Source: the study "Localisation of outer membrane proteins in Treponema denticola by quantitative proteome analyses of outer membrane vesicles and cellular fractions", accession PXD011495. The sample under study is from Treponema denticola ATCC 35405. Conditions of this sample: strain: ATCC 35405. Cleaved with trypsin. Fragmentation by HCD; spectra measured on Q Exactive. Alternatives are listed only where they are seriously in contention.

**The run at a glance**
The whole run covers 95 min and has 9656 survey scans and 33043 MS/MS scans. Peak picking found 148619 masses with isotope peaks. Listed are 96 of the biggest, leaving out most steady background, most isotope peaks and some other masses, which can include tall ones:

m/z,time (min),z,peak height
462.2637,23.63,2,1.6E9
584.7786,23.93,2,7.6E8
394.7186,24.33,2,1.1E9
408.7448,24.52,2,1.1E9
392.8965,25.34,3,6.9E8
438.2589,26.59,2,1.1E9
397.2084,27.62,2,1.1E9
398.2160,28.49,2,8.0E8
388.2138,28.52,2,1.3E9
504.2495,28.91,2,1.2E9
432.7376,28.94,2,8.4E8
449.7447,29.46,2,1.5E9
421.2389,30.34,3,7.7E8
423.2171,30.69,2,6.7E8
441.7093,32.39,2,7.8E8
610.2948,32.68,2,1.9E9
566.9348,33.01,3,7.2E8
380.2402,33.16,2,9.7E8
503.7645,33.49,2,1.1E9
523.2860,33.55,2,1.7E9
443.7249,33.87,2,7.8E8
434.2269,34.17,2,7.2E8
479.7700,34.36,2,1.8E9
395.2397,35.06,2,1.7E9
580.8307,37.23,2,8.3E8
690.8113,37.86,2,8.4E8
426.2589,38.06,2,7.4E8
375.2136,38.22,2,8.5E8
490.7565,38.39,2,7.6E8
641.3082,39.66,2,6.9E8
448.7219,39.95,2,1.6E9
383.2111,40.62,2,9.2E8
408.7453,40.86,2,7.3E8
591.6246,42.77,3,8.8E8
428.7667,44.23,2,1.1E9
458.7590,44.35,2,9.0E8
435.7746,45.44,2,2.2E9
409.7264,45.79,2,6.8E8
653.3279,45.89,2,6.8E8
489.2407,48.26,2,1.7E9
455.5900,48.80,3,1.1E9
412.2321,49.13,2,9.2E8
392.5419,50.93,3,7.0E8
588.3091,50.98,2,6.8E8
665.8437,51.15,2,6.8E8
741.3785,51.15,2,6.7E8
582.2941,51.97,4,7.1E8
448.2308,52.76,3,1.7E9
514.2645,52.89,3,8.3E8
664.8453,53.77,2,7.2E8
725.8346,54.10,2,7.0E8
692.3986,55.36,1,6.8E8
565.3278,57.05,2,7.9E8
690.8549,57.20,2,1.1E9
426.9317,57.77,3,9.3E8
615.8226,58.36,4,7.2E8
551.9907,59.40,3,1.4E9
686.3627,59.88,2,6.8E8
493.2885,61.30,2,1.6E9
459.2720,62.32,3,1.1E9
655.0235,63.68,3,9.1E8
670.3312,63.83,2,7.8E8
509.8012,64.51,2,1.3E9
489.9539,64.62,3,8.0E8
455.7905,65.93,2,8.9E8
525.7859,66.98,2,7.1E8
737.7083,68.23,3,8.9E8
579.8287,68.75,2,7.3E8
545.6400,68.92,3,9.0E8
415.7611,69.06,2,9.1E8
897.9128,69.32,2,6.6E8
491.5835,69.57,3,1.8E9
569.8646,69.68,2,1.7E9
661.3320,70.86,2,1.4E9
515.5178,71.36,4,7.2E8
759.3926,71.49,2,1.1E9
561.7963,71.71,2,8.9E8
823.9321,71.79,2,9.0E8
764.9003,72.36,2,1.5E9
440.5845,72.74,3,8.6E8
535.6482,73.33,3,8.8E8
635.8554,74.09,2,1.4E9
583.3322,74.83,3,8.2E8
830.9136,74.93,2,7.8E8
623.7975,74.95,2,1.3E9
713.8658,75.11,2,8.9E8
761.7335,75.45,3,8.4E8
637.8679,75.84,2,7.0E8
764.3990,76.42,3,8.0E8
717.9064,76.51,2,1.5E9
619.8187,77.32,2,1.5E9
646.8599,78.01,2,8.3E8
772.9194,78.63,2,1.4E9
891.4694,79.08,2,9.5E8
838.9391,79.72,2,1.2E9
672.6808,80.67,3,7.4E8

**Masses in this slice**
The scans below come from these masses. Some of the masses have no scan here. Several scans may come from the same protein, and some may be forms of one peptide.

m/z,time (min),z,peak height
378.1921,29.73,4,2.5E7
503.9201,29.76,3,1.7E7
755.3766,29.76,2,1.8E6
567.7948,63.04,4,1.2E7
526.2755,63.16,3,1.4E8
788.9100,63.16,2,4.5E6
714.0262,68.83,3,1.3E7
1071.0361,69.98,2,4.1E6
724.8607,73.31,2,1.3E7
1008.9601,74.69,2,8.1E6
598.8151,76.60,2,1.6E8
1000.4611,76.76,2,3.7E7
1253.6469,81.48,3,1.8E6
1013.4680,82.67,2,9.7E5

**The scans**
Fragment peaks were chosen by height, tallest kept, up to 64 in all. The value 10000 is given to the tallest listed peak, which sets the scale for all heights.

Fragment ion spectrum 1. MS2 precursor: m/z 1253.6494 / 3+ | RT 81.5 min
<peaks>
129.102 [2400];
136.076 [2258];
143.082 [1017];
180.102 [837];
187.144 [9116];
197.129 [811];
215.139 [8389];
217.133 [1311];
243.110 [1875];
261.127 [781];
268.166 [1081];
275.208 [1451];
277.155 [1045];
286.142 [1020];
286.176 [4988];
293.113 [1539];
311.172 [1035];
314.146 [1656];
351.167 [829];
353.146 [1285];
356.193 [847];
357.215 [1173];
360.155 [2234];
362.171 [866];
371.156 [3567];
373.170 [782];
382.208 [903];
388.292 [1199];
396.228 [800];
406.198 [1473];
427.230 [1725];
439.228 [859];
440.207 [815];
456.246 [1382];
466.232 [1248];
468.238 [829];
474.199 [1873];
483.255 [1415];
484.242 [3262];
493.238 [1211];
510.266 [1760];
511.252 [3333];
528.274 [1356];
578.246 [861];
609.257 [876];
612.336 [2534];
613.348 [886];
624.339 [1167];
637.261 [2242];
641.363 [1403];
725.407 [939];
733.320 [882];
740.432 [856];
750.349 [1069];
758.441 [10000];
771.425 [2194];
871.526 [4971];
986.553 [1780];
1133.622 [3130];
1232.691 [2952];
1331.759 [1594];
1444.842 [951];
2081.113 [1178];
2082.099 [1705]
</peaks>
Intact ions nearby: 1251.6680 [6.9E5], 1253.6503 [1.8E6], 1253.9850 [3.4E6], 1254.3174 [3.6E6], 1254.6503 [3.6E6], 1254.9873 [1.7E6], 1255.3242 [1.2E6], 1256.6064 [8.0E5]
Candidate sequences: {"TLAAGNITVGDLYEIM(ox)PFDNYLVVFDLPGSEIKK": "90%"}
Explained peaks: y1-H2O (129.102) | imm Y (136.076) | int. AA (143.082) | a2 (187.144) | b2-H2O (197.129) | b2 (215.139) | int. AGN (243.110) | int. IM(ox) (261.127) | b3-H2O (268.166) | y2 (275.208) | int. LY (277.155) | int. GDL (286.142) | b3 (286.176) | int. YE (293.113) | int. AAGN (314.146) | int. AGNI (356.193) | b4 (357.215) | int. PFD (360.155) | int. VFD (362.171) | int. PGSE (371.156) | int. TVGD (373.170) | y3 (388.292) | b5-H2O (396.228) | int. LYE (406.198) | int. PFDN (474.199) | int. PGSEI (484.242) | b6-H2O (510.266) | b6-NH3 (511.252) | b6 (528.274) | int. PGSEIK (612.336) | b7-NH3 (624.339) | int. PFDNY (637.261) | b7 (641.363) | y7-H2O (740.432) | int. PFDNYL (750.349) | y7 (758.441) | y8 (871.526) | y9 (986.553) | y10 (1133.622) | y11 (1232.691) | y12 (1331.759) | y13 (1444.842) | y18 (2081.113)

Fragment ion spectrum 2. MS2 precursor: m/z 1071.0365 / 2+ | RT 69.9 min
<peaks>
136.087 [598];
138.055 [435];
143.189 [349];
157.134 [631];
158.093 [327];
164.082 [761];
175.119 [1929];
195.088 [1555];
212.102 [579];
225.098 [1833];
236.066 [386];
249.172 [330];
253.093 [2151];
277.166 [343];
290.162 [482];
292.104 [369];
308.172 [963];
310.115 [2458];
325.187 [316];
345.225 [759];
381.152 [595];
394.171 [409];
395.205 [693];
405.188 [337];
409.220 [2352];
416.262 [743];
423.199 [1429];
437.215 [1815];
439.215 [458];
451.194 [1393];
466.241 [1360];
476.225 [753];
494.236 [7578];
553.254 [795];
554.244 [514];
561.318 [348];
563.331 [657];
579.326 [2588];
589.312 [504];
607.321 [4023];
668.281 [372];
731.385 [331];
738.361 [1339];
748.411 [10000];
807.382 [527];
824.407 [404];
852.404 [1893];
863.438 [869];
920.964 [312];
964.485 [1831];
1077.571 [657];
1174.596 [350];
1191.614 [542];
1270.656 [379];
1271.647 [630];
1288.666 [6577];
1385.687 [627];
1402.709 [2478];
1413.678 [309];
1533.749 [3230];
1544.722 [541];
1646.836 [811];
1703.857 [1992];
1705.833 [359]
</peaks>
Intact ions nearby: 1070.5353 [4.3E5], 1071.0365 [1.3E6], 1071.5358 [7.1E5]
Candidate sequences: {"AIDHGIMNPNITDGQFAGLR picked at isotope +1": "99%"}
Explained peaks: a2 (157.134) | y1-NH3 (158.093) | y1 (175.119) | int. HG (195.088) | int. NP (212.102) | int. DH-CO (225.098) | int. DH (253.093) | int. HGI (308.172) | int. DHG (310.115) | int. PNI (325.187) | y3 (345.225) | a4 (409.220) | y4 (416.262) | int. IDHG (423.199) | b4 (437.215) | int. HGIM (439.215) | a5 (466.241) | b5-H2O (476.225) | b5 (494.236) | y5 (563.331) | a6 (579.326) | b6-H2O (589.312) | b6 (607.321) | y7-NH3 (731.385) | b7 (738.361) | y7 (748.411) | a8 (824.407) | b8 (852.404) | y8 (863.438) | y17^2 (920.964) | y9 (964.485) | y10 (1077.571) | y11-NH3 (1174.596) | y11 (1191.614) | y12-H2O (1270.656) | y12-NH3 (1271.647) | y12 (1288.666) | y13-NH3 (1385.687) | y13 (1402.709) | y14 (1533.749) | y15 (1646.836) | y16 (1703.857)

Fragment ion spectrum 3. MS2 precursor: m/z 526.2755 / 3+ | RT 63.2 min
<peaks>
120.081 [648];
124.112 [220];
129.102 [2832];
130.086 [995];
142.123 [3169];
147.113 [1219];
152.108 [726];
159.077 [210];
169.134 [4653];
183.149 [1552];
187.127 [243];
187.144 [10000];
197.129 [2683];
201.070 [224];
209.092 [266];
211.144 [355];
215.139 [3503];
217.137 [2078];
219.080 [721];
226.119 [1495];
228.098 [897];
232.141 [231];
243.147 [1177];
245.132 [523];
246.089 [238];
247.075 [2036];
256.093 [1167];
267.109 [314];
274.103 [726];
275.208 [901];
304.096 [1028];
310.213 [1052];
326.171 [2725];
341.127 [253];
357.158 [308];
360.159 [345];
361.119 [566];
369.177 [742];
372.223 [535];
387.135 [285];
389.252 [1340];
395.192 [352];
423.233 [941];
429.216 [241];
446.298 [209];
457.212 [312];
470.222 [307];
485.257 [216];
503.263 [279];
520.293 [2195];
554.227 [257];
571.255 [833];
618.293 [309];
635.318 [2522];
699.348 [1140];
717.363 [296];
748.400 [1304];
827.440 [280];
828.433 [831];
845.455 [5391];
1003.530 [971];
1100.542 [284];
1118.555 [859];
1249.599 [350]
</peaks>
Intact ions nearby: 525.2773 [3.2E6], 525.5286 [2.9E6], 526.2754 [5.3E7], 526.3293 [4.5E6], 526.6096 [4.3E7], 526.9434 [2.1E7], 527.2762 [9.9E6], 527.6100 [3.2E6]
Candidate sequences: {"ITLMDGTPLDMNKK": "99%"}
Explained peaks: y1-H2O (129.102) | y1-NH3 (130.086) | y1 (147.113) | int. GT (159.077) | int. PL-CO (183.149) | a2 (187.144) | b2-H2O (197.129) | int. PL (211.144) | b2 (215.139) | int. LM-CO (217.137) | int. MD-CO (219.080) | int. NK (243.147) | int. LM (245.132) | int. MN (246.089) | int. MD (247.075) | int. DGT-H2O (256.093) | int. DGT (274.103) | y2 (275.208) | int. MDG (304.096) | b3-H2O (310.213) | int. PLD (326.171) | int. LMD (360.159) | int. DMN (361.119) | y3-NH3 (372.223) | y3 (389.252) | y7^2 (423.233) | int. PLDM (457.212) | y4-NH3 (503.263) | y4 (520.293) | int. PLDMN (571.255) | y5-NH3 (618.293) | y5 (635.318) | int. PLDMNK (699.348) | y6 (748.400) | y7-H2O (827.440) | y7-NH3 (828.433) | y7 (845.455) | y9 (1003.530) | y10-H2O (1100.542) | y10 (1118.555) | y11 (1249.599)

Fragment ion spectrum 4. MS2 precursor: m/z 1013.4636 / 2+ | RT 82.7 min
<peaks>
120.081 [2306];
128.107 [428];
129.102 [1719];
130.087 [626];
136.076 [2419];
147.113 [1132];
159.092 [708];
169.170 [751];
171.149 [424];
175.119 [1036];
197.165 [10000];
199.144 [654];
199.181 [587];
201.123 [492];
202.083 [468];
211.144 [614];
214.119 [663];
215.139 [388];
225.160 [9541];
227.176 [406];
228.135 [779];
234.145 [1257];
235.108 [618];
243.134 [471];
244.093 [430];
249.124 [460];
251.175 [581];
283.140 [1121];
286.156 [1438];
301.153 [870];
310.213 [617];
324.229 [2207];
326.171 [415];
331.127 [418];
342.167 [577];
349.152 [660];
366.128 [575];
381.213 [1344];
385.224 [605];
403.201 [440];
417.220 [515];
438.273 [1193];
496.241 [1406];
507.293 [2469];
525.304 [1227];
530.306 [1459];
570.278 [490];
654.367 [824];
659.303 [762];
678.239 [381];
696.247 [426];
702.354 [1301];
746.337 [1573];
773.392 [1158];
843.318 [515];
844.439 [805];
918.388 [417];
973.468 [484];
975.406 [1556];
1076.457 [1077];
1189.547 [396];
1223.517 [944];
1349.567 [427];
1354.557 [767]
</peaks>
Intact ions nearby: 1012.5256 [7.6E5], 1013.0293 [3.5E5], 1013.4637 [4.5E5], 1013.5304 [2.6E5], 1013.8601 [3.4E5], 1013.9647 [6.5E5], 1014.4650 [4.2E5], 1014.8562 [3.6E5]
Candidate sequences: {"(+26)-VVVNSFMFTGGDSYDFSK": "85%"}
Explained peaks: imm F (120.081) | y1-H2O (129.102) | y1-NH3 (130.087) | imm Y (136.076) | y1 (147.113) | int. VV-CO (171.149) | a2 (197.165) | int. VV (199.144) | int. NS (202.083) | int. VN (214.119) | b2 (225.160) | y2 (234.145) | int. SF (235.108) | int. FT (249.124) | int. VNS-H2O (283.140) | int. VNS (301.153) | b3 (324.229) | int. TGGD (331.127) | int. NSF (349.152) | int. DSY (366.128) | y3 (381.213) | b4 (438.273) | y4 (496.241) | b5-H2O (507.293) | b5 (525.304) | b6-H2O (654.367) | y5 (659.303) | y6 (746.337) | y8 (918.388) | y9 (975.406) | y10 (1076.457) | y11 (1223.517) | y12 (1354.557)

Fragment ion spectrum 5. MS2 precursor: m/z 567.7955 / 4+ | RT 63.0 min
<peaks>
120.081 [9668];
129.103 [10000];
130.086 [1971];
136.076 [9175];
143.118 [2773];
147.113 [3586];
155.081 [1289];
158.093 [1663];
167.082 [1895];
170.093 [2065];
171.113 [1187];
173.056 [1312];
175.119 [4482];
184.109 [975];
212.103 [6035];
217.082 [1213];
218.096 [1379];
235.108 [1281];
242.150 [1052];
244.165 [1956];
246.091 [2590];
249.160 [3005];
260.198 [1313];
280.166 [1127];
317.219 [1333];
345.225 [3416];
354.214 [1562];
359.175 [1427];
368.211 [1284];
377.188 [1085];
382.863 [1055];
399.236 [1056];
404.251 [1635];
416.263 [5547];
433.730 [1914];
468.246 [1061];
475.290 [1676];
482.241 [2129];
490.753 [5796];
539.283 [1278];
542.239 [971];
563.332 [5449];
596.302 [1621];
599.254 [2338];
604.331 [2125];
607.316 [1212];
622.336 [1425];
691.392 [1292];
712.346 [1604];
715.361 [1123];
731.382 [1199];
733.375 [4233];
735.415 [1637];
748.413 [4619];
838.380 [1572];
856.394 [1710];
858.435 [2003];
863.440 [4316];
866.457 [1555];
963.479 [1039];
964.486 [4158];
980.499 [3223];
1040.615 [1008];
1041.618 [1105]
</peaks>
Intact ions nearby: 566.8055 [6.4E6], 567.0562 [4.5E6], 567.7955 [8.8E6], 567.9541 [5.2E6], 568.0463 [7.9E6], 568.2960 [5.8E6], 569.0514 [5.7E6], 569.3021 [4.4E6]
Candidate sequences: {"KAIDHGIMNPNITDGQFAGLR": "99%"}
Explained peaks: imm F (120.081) | int. GI-CO (143.118) | y1-NH3 (158.093) | int. GI (171.113) | int. DG (173.056) | y1 (175.119) | int. NP-CO (184.109) | int. NP (212.103) | int. TD (217.082) | int. MN-CO (218.096) | int. AGL (242.150) | int. MN (246.091) | y3 (345.225) | int. IMN (359.175) | b7^2 (368.211) | y4-NH3 (399.236) | y4 (416.263) | b8^2 (433.730) | b9-NH3^2 (482.241) | b9^2 (490.753) | b10^2 (539.283) | y5 (563.332) | b11^2 (596.302) | b6 (622.336) | y6 (691.392) | y7-NH3 (731.382) | b7 (735.415) | y7 (748.413) | y8 (863.440) | b8 (866.457) | b9-NH3 (963.479) | y9 (964.486) | b9 (980.499)

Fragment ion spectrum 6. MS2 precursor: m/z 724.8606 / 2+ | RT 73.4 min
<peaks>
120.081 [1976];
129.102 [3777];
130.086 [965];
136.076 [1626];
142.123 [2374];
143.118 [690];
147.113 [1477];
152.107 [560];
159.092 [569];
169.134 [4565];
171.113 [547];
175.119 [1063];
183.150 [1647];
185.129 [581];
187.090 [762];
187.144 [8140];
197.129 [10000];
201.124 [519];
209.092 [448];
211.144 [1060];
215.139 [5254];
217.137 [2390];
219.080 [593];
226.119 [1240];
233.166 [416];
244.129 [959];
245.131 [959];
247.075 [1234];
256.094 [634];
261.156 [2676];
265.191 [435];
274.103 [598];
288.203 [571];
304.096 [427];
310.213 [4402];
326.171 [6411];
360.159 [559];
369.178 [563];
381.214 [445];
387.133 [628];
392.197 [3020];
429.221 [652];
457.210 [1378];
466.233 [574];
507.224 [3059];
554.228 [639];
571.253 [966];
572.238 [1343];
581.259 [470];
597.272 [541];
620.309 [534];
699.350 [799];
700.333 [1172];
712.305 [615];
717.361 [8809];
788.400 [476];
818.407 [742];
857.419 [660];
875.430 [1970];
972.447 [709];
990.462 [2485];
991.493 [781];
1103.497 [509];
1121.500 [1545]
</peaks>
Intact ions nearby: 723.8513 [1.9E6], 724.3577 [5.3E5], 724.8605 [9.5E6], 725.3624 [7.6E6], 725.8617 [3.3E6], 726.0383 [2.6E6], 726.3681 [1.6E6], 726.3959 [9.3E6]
Against scan 3, this peptide measures about 128.10 Da lighter. Shared peaks include that scan's b2 and y1. Moved by the same mass: that scan's y3 to 261.156 (y2 here), y4 to 392.197 (y3 here), y5 to 507.224 (y4 here), y6 to 620.309 (y5 here), y7 to 717.361 (y6 here).
Candidate sequences: {"ITLMDGTPLDMNK": "99%"}
Explained peaks: y1-H2O (129.102) | y1-NH3 (130.086) | y1 (147.113) | int. PL-CO (183.150) | a2 (187.144) | b2-H2O (197.129) | int. PL (211.144) | b2 (215.139) | int. LM-CO (217.137) | int. MD-CO (219.080) | y2-NH3 (244.129) | int. LM (245.131) | int. MD (247.075) | int. DGT-H2O (256.094) | y2 (261.156) | int. DGT (274.103) | int. MDG (304.096) | b3-H2O (310.213) | int. PLD (326.171) | int. LMD (360.159) | y3 (392.197) | int. PLDM (457.210) | y4 (507.224) | int. PLDMN (571.253) | y5 (620.309) | y6-H2O (699.350) | y6-NH3 (700.333) | y6 (717.361) | y7 (818.407) | y8-H2O (857.419) | y8 (875.430) | y9-H2O (972.447) | y9 (990.462) | y10-H2O (1103.497) | y10 (1121.500)

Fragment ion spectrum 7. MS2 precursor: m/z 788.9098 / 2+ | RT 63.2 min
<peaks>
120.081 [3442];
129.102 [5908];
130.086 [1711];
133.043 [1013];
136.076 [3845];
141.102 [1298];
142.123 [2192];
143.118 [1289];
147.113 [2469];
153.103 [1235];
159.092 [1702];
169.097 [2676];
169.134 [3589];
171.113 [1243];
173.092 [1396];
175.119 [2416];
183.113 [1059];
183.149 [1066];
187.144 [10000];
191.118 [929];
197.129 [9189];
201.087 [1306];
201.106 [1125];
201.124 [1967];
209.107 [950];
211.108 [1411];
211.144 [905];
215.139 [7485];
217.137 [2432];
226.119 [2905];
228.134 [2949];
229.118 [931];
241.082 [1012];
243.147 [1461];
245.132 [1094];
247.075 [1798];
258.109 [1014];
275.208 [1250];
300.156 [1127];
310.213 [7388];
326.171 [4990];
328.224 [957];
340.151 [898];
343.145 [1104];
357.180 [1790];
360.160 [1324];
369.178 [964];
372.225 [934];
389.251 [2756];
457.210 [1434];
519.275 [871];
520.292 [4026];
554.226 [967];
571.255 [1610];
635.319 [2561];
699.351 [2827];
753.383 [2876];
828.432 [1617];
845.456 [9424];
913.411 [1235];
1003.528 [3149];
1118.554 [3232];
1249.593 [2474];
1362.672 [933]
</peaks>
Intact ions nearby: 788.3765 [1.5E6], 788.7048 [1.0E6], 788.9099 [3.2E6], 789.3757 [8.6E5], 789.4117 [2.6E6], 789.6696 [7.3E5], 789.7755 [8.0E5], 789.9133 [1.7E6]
The same neutral mass as scan 3, in a different charge state and at about the same time. Recurring here: scan 3's y2, y3, y4, y5, y7, y9, y10 and y11.
Candidate sequences: {"ITLMDGTPLDMNKK": "99%"}
Explained peaks: y1-H2O (129.102) | y1-NH3 (130.086) | y1 (147.113) | int. PL-CO (183.149) | a2 (187.144) | b2-H2O (197.129) | int. LD-CO (201.124) | int. PL (211.144) | b2 (215.139) | int. LM-CO (217.137) | int. LD (229.118) | int. NK (243.147) | int. LM (245.132) | int. MD (247.075) | y2 (275.208) | b3-H2O (310.213) | int. PLD (326.171) | b3 (328.224) | int. LMD (360.160) | y3-NH3 (372.225) | y3 (389.251) | int. PLDM (457.210) | y4 (520.292) | int. PLDMN (571.255) | y5 (635.319) | int. PLDMNK (699.351) | y7-NH3 (828.432) | y7 (845.456) | y9 (1003.528) | y10 (1118.554) | y11 (1249.593) | y12 (1362.672)

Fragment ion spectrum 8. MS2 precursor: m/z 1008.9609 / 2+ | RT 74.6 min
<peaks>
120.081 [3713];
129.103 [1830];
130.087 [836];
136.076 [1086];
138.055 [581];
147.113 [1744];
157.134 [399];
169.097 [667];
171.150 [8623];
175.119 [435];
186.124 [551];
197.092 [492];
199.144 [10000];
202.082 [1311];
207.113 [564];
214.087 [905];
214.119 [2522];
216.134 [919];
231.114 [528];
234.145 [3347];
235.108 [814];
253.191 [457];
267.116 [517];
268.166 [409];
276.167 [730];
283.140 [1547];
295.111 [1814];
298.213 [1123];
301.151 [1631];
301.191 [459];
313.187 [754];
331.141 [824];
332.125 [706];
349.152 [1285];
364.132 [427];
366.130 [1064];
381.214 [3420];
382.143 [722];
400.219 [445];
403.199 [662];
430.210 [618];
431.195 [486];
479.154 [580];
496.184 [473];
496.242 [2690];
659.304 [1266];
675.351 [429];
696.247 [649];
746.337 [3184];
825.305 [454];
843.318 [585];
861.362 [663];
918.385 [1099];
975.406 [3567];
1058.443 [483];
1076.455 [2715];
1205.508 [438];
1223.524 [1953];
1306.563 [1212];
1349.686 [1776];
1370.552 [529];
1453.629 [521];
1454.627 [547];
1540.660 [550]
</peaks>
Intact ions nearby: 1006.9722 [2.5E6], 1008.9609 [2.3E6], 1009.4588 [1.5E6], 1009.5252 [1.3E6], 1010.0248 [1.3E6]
Candidate sequences: {"VVVNSFM(ox)FTGGDSYDFSK picked at isotope +1": "98%"}
Explained peaks: imm F (120.081) | y1-H2O (129.103) | y1-NH3 (130.087) | imm Y (136.076) | y1 (147.113) | a2 (171.150) | int. VN-CO (186.124) | b2 (199.144) | int. NS (202.082) | int. SF-CO (207.113) | int. VN (214.119) | y2-H2O (216.134) | y2 (234.145) | int. SF (235.108) | int. FM(ox)-CO (267.116) | int. VNS-H2O (283.140) | int. FM(ox) (295.111) | b3 (298.213) | int. VNS (301.151) | int. VVN (313.187) | int. NSF-H2O (331.141) | int. NSF (349.152) | int. SFM(ox)-H2O (364.132) | int. DSY (366.130) | y3 (381.214) | int. SFM(ox) (382.143) | int. VVNS (400.219) | int. NSFM(ox) (496.184) | y4 (496.242) | y5 (659.304) | y6 (746.337) | y7 (861.362) | y8 (918.385) | y9 (975.406) | y10-H2O (1058.443) | y10 (1076.455) | y11-H2O (1205.508) | y11 (1223.524) | y12-CH4SO (1306.563) | y12 (1370.552) | y13-CH4SO (1453.629) | y13-CH4SO M+1 (1454.627) | y14-CH4SO (1540.660)

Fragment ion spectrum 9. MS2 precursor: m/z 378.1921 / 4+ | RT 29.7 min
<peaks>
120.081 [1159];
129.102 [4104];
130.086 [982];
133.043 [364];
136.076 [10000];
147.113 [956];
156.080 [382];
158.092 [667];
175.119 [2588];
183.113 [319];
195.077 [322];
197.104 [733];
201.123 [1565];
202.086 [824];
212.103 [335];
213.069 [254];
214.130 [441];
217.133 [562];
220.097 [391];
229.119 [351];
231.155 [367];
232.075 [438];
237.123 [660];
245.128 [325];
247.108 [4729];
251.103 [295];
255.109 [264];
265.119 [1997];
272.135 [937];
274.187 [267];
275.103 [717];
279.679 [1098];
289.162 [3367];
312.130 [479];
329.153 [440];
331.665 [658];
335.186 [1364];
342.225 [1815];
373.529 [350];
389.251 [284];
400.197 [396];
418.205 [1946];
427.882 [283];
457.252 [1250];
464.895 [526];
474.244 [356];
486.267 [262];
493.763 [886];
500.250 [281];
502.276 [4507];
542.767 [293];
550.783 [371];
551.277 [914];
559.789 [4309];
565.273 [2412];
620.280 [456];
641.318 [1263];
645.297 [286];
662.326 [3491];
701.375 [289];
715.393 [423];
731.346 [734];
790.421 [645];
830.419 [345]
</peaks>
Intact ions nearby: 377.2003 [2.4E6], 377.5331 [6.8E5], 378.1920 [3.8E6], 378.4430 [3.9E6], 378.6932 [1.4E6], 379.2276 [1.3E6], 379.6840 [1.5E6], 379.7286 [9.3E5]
Candidate sequences: {"VEYDGRKPFENR": "99%"}
Explained peaks: imm F (120.081) | imm Y (136.076) | y1-NH3 (158.092) | y1 (175.119) | a2 (201.123) | int. GR (214.130) | int. PF-CO (217.133) | b2 (229.119) | int. PF (245.128) | y2-NH3 (272.135) | y2 (289.162) | y5^2 (331.665) | y8^3 (335.186) | int. GRK (342.225) | y9^3 (373.529) | y3-H2O (400.197) | y3 (418.205) | y10^3 (427.882) | int. DGRK (457.252) | y8-NH3^2 (493.763) | y8^2 (502.276) | y9-H2O^2 (550.783) | y9-NH3^2 (551.277) | y9^2 (559.789) | y4 (565.273) | y10^2 (641.318) | y5-NH3 (645.297) | y5 (662.326) | y6 (790.421) | b7-H2O (830.419)

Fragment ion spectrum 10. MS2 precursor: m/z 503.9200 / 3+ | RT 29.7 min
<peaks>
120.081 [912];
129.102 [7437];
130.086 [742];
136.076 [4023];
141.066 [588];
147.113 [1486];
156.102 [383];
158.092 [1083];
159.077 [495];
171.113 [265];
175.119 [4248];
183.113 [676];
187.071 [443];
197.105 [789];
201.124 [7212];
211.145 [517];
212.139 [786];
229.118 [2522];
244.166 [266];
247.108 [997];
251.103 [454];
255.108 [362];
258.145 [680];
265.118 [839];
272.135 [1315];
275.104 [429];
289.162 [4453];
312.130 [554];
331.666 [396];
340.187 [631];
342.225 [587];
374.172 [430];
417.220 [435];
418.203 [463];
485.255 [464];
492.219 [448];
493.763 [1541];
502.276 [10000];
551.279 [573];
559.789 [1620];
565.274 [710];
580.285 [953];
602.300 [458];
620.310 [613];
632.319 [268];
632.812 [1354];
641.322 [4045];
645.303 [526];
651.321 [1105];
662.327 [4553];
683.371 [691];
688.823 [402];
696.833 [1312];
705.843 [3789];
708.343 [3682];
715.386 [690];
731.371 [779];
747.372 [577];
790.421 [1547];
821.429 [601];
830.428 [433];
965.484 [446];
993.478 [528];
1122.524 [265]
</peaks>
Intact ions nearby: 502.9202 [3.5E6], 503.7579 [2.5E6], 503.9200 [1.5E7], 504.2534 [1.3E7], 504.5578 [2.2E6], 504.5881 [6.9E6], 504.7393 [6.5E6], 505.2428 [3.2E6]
The same neutral mass as scan 9, in a different charge state and at about the same time. Shared peaks include that scan's y3, y4, y5, y5^2, y6, y8^2, y9^2 and y10^2.
Candidate sequences: {"VEYDGRKPFENR": "99%"}
Explained peaks: imm F (120.081) | imm Y (136.076) | y1-NH3 (158.092) | y1 (175.119) | a2 (201.124) | b2 (229.118) | y2-NH3 (272.135) | y2 (289.162) | y5^2 (331.666) | int. GRK (342.225) | b3-H2O (374.172) | y3 (418.203) | int. YDGR (492.219) | y8-NH3^2 (493.763) | y8^2 (502.276) | y9-NH3^2 (551.279) | y9^2 (559.789) | y4 (565.274) | b10-H2O^2 (602.300) | y10-H2O^2 (632.319) | y10-NH3^2 (632.812) | y10^2 (641.322) | y5-NH3 (645.303) | y5 (662.327) | y11-H2O^2 (696.833) | y11^2 (705.843) | y6 (790.421)

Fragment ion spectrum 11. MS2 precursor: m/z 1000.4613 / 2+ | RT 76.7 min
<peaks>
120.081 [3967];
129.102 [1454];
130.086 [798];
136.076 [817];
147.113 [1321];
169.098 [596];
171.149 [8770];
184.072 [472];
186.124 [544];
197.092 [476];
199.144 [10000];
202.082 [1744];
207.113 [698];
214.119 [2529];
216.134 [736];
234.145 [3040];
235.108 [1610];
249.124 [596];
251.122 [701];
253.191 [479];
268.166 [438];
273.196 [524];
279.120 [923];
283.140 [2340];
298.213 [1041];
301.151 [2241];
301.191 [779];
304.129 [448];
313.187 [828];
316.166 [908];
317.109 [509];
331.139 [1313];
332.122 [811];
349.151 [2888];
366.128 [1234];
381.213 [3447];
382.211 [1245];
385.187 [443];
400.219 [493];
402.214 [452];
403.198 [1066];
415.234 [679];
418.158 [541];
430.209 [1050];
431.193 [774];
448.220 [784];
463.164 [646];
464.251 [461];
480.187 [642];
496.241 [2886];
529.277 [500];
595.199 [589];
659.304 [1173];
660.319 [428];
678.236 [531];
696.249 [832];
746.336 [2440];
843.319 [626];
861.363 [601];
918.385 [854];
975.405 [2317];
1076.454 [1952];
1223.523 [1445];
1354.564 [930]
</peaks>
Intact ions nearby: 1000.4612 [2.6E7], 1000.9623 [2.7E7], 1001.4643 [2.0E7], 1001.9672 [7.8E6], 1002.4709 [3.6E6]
Against scan 4, the neutral mass is about 26.00 Da lighter. The peaks in common include that scan's y4, y5, y6, y8, y9, y10, y11 and y12.
Candidate sequences: {"VVVNSFMFTGGDSYDFSK": "99%"}
Explained peaks: imm F (120.081) | y1-H2O (129.102) | y1-NH3 (130.086) | imm Y (136.076) | y1 (147.113) | a2 (171.149) | int. NS-H2O (184.072) | int. VN-CO (186.124) | b2 (199.144) | int. NS (202.082) | int. SF-CO (207.113) | int. VN (214.119) | y2-H2O (216.134) | y2 (234.145) | int. SF (235.108) | int. FT (249.124) | int. VNS-H2O (283.140) | b3 (298.213) | int. VNS (301.151) | int. VVN (313.187) | int. GGDS (317.109) | int. NSF-H2O (331.139) | int. NSF (349.151) | int. DSY (366.128) | y3 (381.213) | int. VVNS (400.219) | int. VNSF (448.220) | y4 (496.241) | y5 (659.304) | y6 (746.336) | y7 (861.363) | y8 (918.385) | y9 (975.405) | y10 (1076.454) | y11 (1223.523) | y12 (1354.564)

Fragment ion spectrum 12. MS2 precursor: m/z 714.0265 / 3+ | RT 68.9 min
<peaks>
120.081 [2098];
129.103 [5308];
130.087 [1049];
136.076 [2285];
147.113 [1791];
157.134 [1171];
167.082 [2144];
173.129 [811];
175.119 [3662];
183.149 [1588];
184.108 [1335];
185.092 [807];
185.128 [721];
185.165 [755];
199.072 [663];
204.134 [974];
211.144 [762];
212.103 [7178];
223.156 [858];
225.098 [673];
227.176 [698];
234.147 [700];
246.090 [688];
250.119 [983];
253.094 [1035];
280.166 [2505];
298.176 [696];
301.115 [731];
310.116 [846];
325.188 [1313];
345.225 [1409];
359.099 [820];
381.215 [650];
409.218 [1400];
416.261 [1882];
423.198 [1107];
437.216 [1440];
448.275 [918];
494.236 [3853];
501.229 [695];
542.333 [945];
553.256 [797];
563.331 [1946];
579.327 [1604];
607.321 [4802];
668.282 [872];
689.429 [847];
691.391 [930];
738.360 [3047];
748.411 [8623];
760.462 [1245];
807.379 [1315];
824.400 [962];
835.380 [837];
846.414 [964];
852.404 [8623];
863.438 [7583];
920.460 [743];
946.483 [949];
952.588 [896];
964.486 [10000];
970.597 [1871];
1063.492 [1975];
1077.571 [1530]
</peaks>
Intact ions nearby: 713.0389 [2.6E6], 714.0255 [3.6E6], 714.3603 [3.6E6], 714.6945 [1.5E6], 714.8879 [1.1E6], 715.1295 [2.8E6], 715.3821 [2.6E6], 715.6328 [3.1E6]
Compared with scan 5, this peptide measures about 128.10 Da lighter. Recurring here: scan 5's y1, y3, y4, y5, y6, y7, y8 and y9. Moved by the same mass: that scan's b6 to 494.236 (b5 here), b7 to 607.321 (b6 here), b8 to 738.360 (b7 here), b9 to 852.404 (b8 here).
Candidate sequences: {"AIDHGIMNPNITDGQFAGLR": "99%"}
Explained peaks: imm F (120.081) | a2 (157.134) | y1 (175.119) | int. NP-CO (184.108) | b2 (185.128) | int. NP (212.103) | int. DH-CO (225.098) | int. MN (246.090) | int. DH (253.094) | int. DGQ (301.115) | int. DHG (310.116) | int. PNI (325.188) | y3 (345.225) | a4 (409.218) | y4 (416.261) | int. IDHG (423.198) | b4 (437.216) | b5 (494.236) | y5 (563.331) | a6 (579.327) | b6 (607.321) | y6 (691.391) | b7 (738.360) | y7 (748.411) | b8-NH3 (835.380) | y8-NH3 (846.414) | b8 (852.404) | y8 (863.438) | y9-H2O (946.483) | y9 (964.486) | b10 (1063.492) | y10 (1077.571)

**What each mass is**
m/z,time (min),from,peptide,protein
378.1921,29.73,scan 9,VEYDGRKPFENR,5'-nucleotidase family protein (Q73KG1)
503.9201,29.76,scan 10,VEYDGRKPFENR,5'-nucleotidase family protein (Q73KG1)
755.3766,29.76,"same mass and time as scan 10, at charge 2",VEYDGRKPFENR,5'-nucleotidase family protein (Q73KG1)
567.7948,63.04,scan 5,KAIDHGIMNPNITDGQFAGLR,5'-nucleotidase family protein (Q73KG1)
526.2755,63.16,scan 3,ITLMDGTPLDMNKK,5'-nucleotidase family protein (Q73KG1)
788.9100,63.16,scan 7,ITLMDGTPLDMNKK,5'-nucleotidase family protein (Q73KG1)
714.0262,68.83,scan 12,AIDHGIMNPNITDGQFAGLR,5'-nucleotidase family protein (Q73KG1)
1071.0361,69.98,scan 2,AIDHGIMNPNITDGQFAGLR picked at isotope +1,5'-nucleotidase family protein (Q73KG1)
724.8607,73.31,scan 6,ITLMDGTPLDMNK,5'-nucleotidase family protein (Q73KG1)
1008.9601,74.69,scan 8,VVVNSFM(ox)FTGGDSYDFSK picked at isotope +1,5'-nucleotidase family protein (Q73KG1)
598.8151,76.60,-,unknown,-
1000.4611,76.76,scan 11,VVVNSFMFTGGDSYDFSK,5'-nucleotidase family protein (Q73KG1)
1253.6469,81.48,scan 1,TLAAGNITVGDLYEIM(ox)PFDNYLVVFDLPGSEIKK,5'-nucleotidase family protein (Q73KG1)
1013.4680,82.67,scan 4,(+26)-VVVNSFMFTGGDSYDFSK,5'-nucleotidase family protein (Q73KG1)

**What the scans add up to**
- Scans 1, 2, 3, 4, 5, 6, 7, 8, 9, 10, 11 and 12: 7 peptides of 5'-nucleotidase family protein (TDE_2257, Q73KG1). These scans cover residues 394-459, 463-476 and 479-496 of its 533 residues.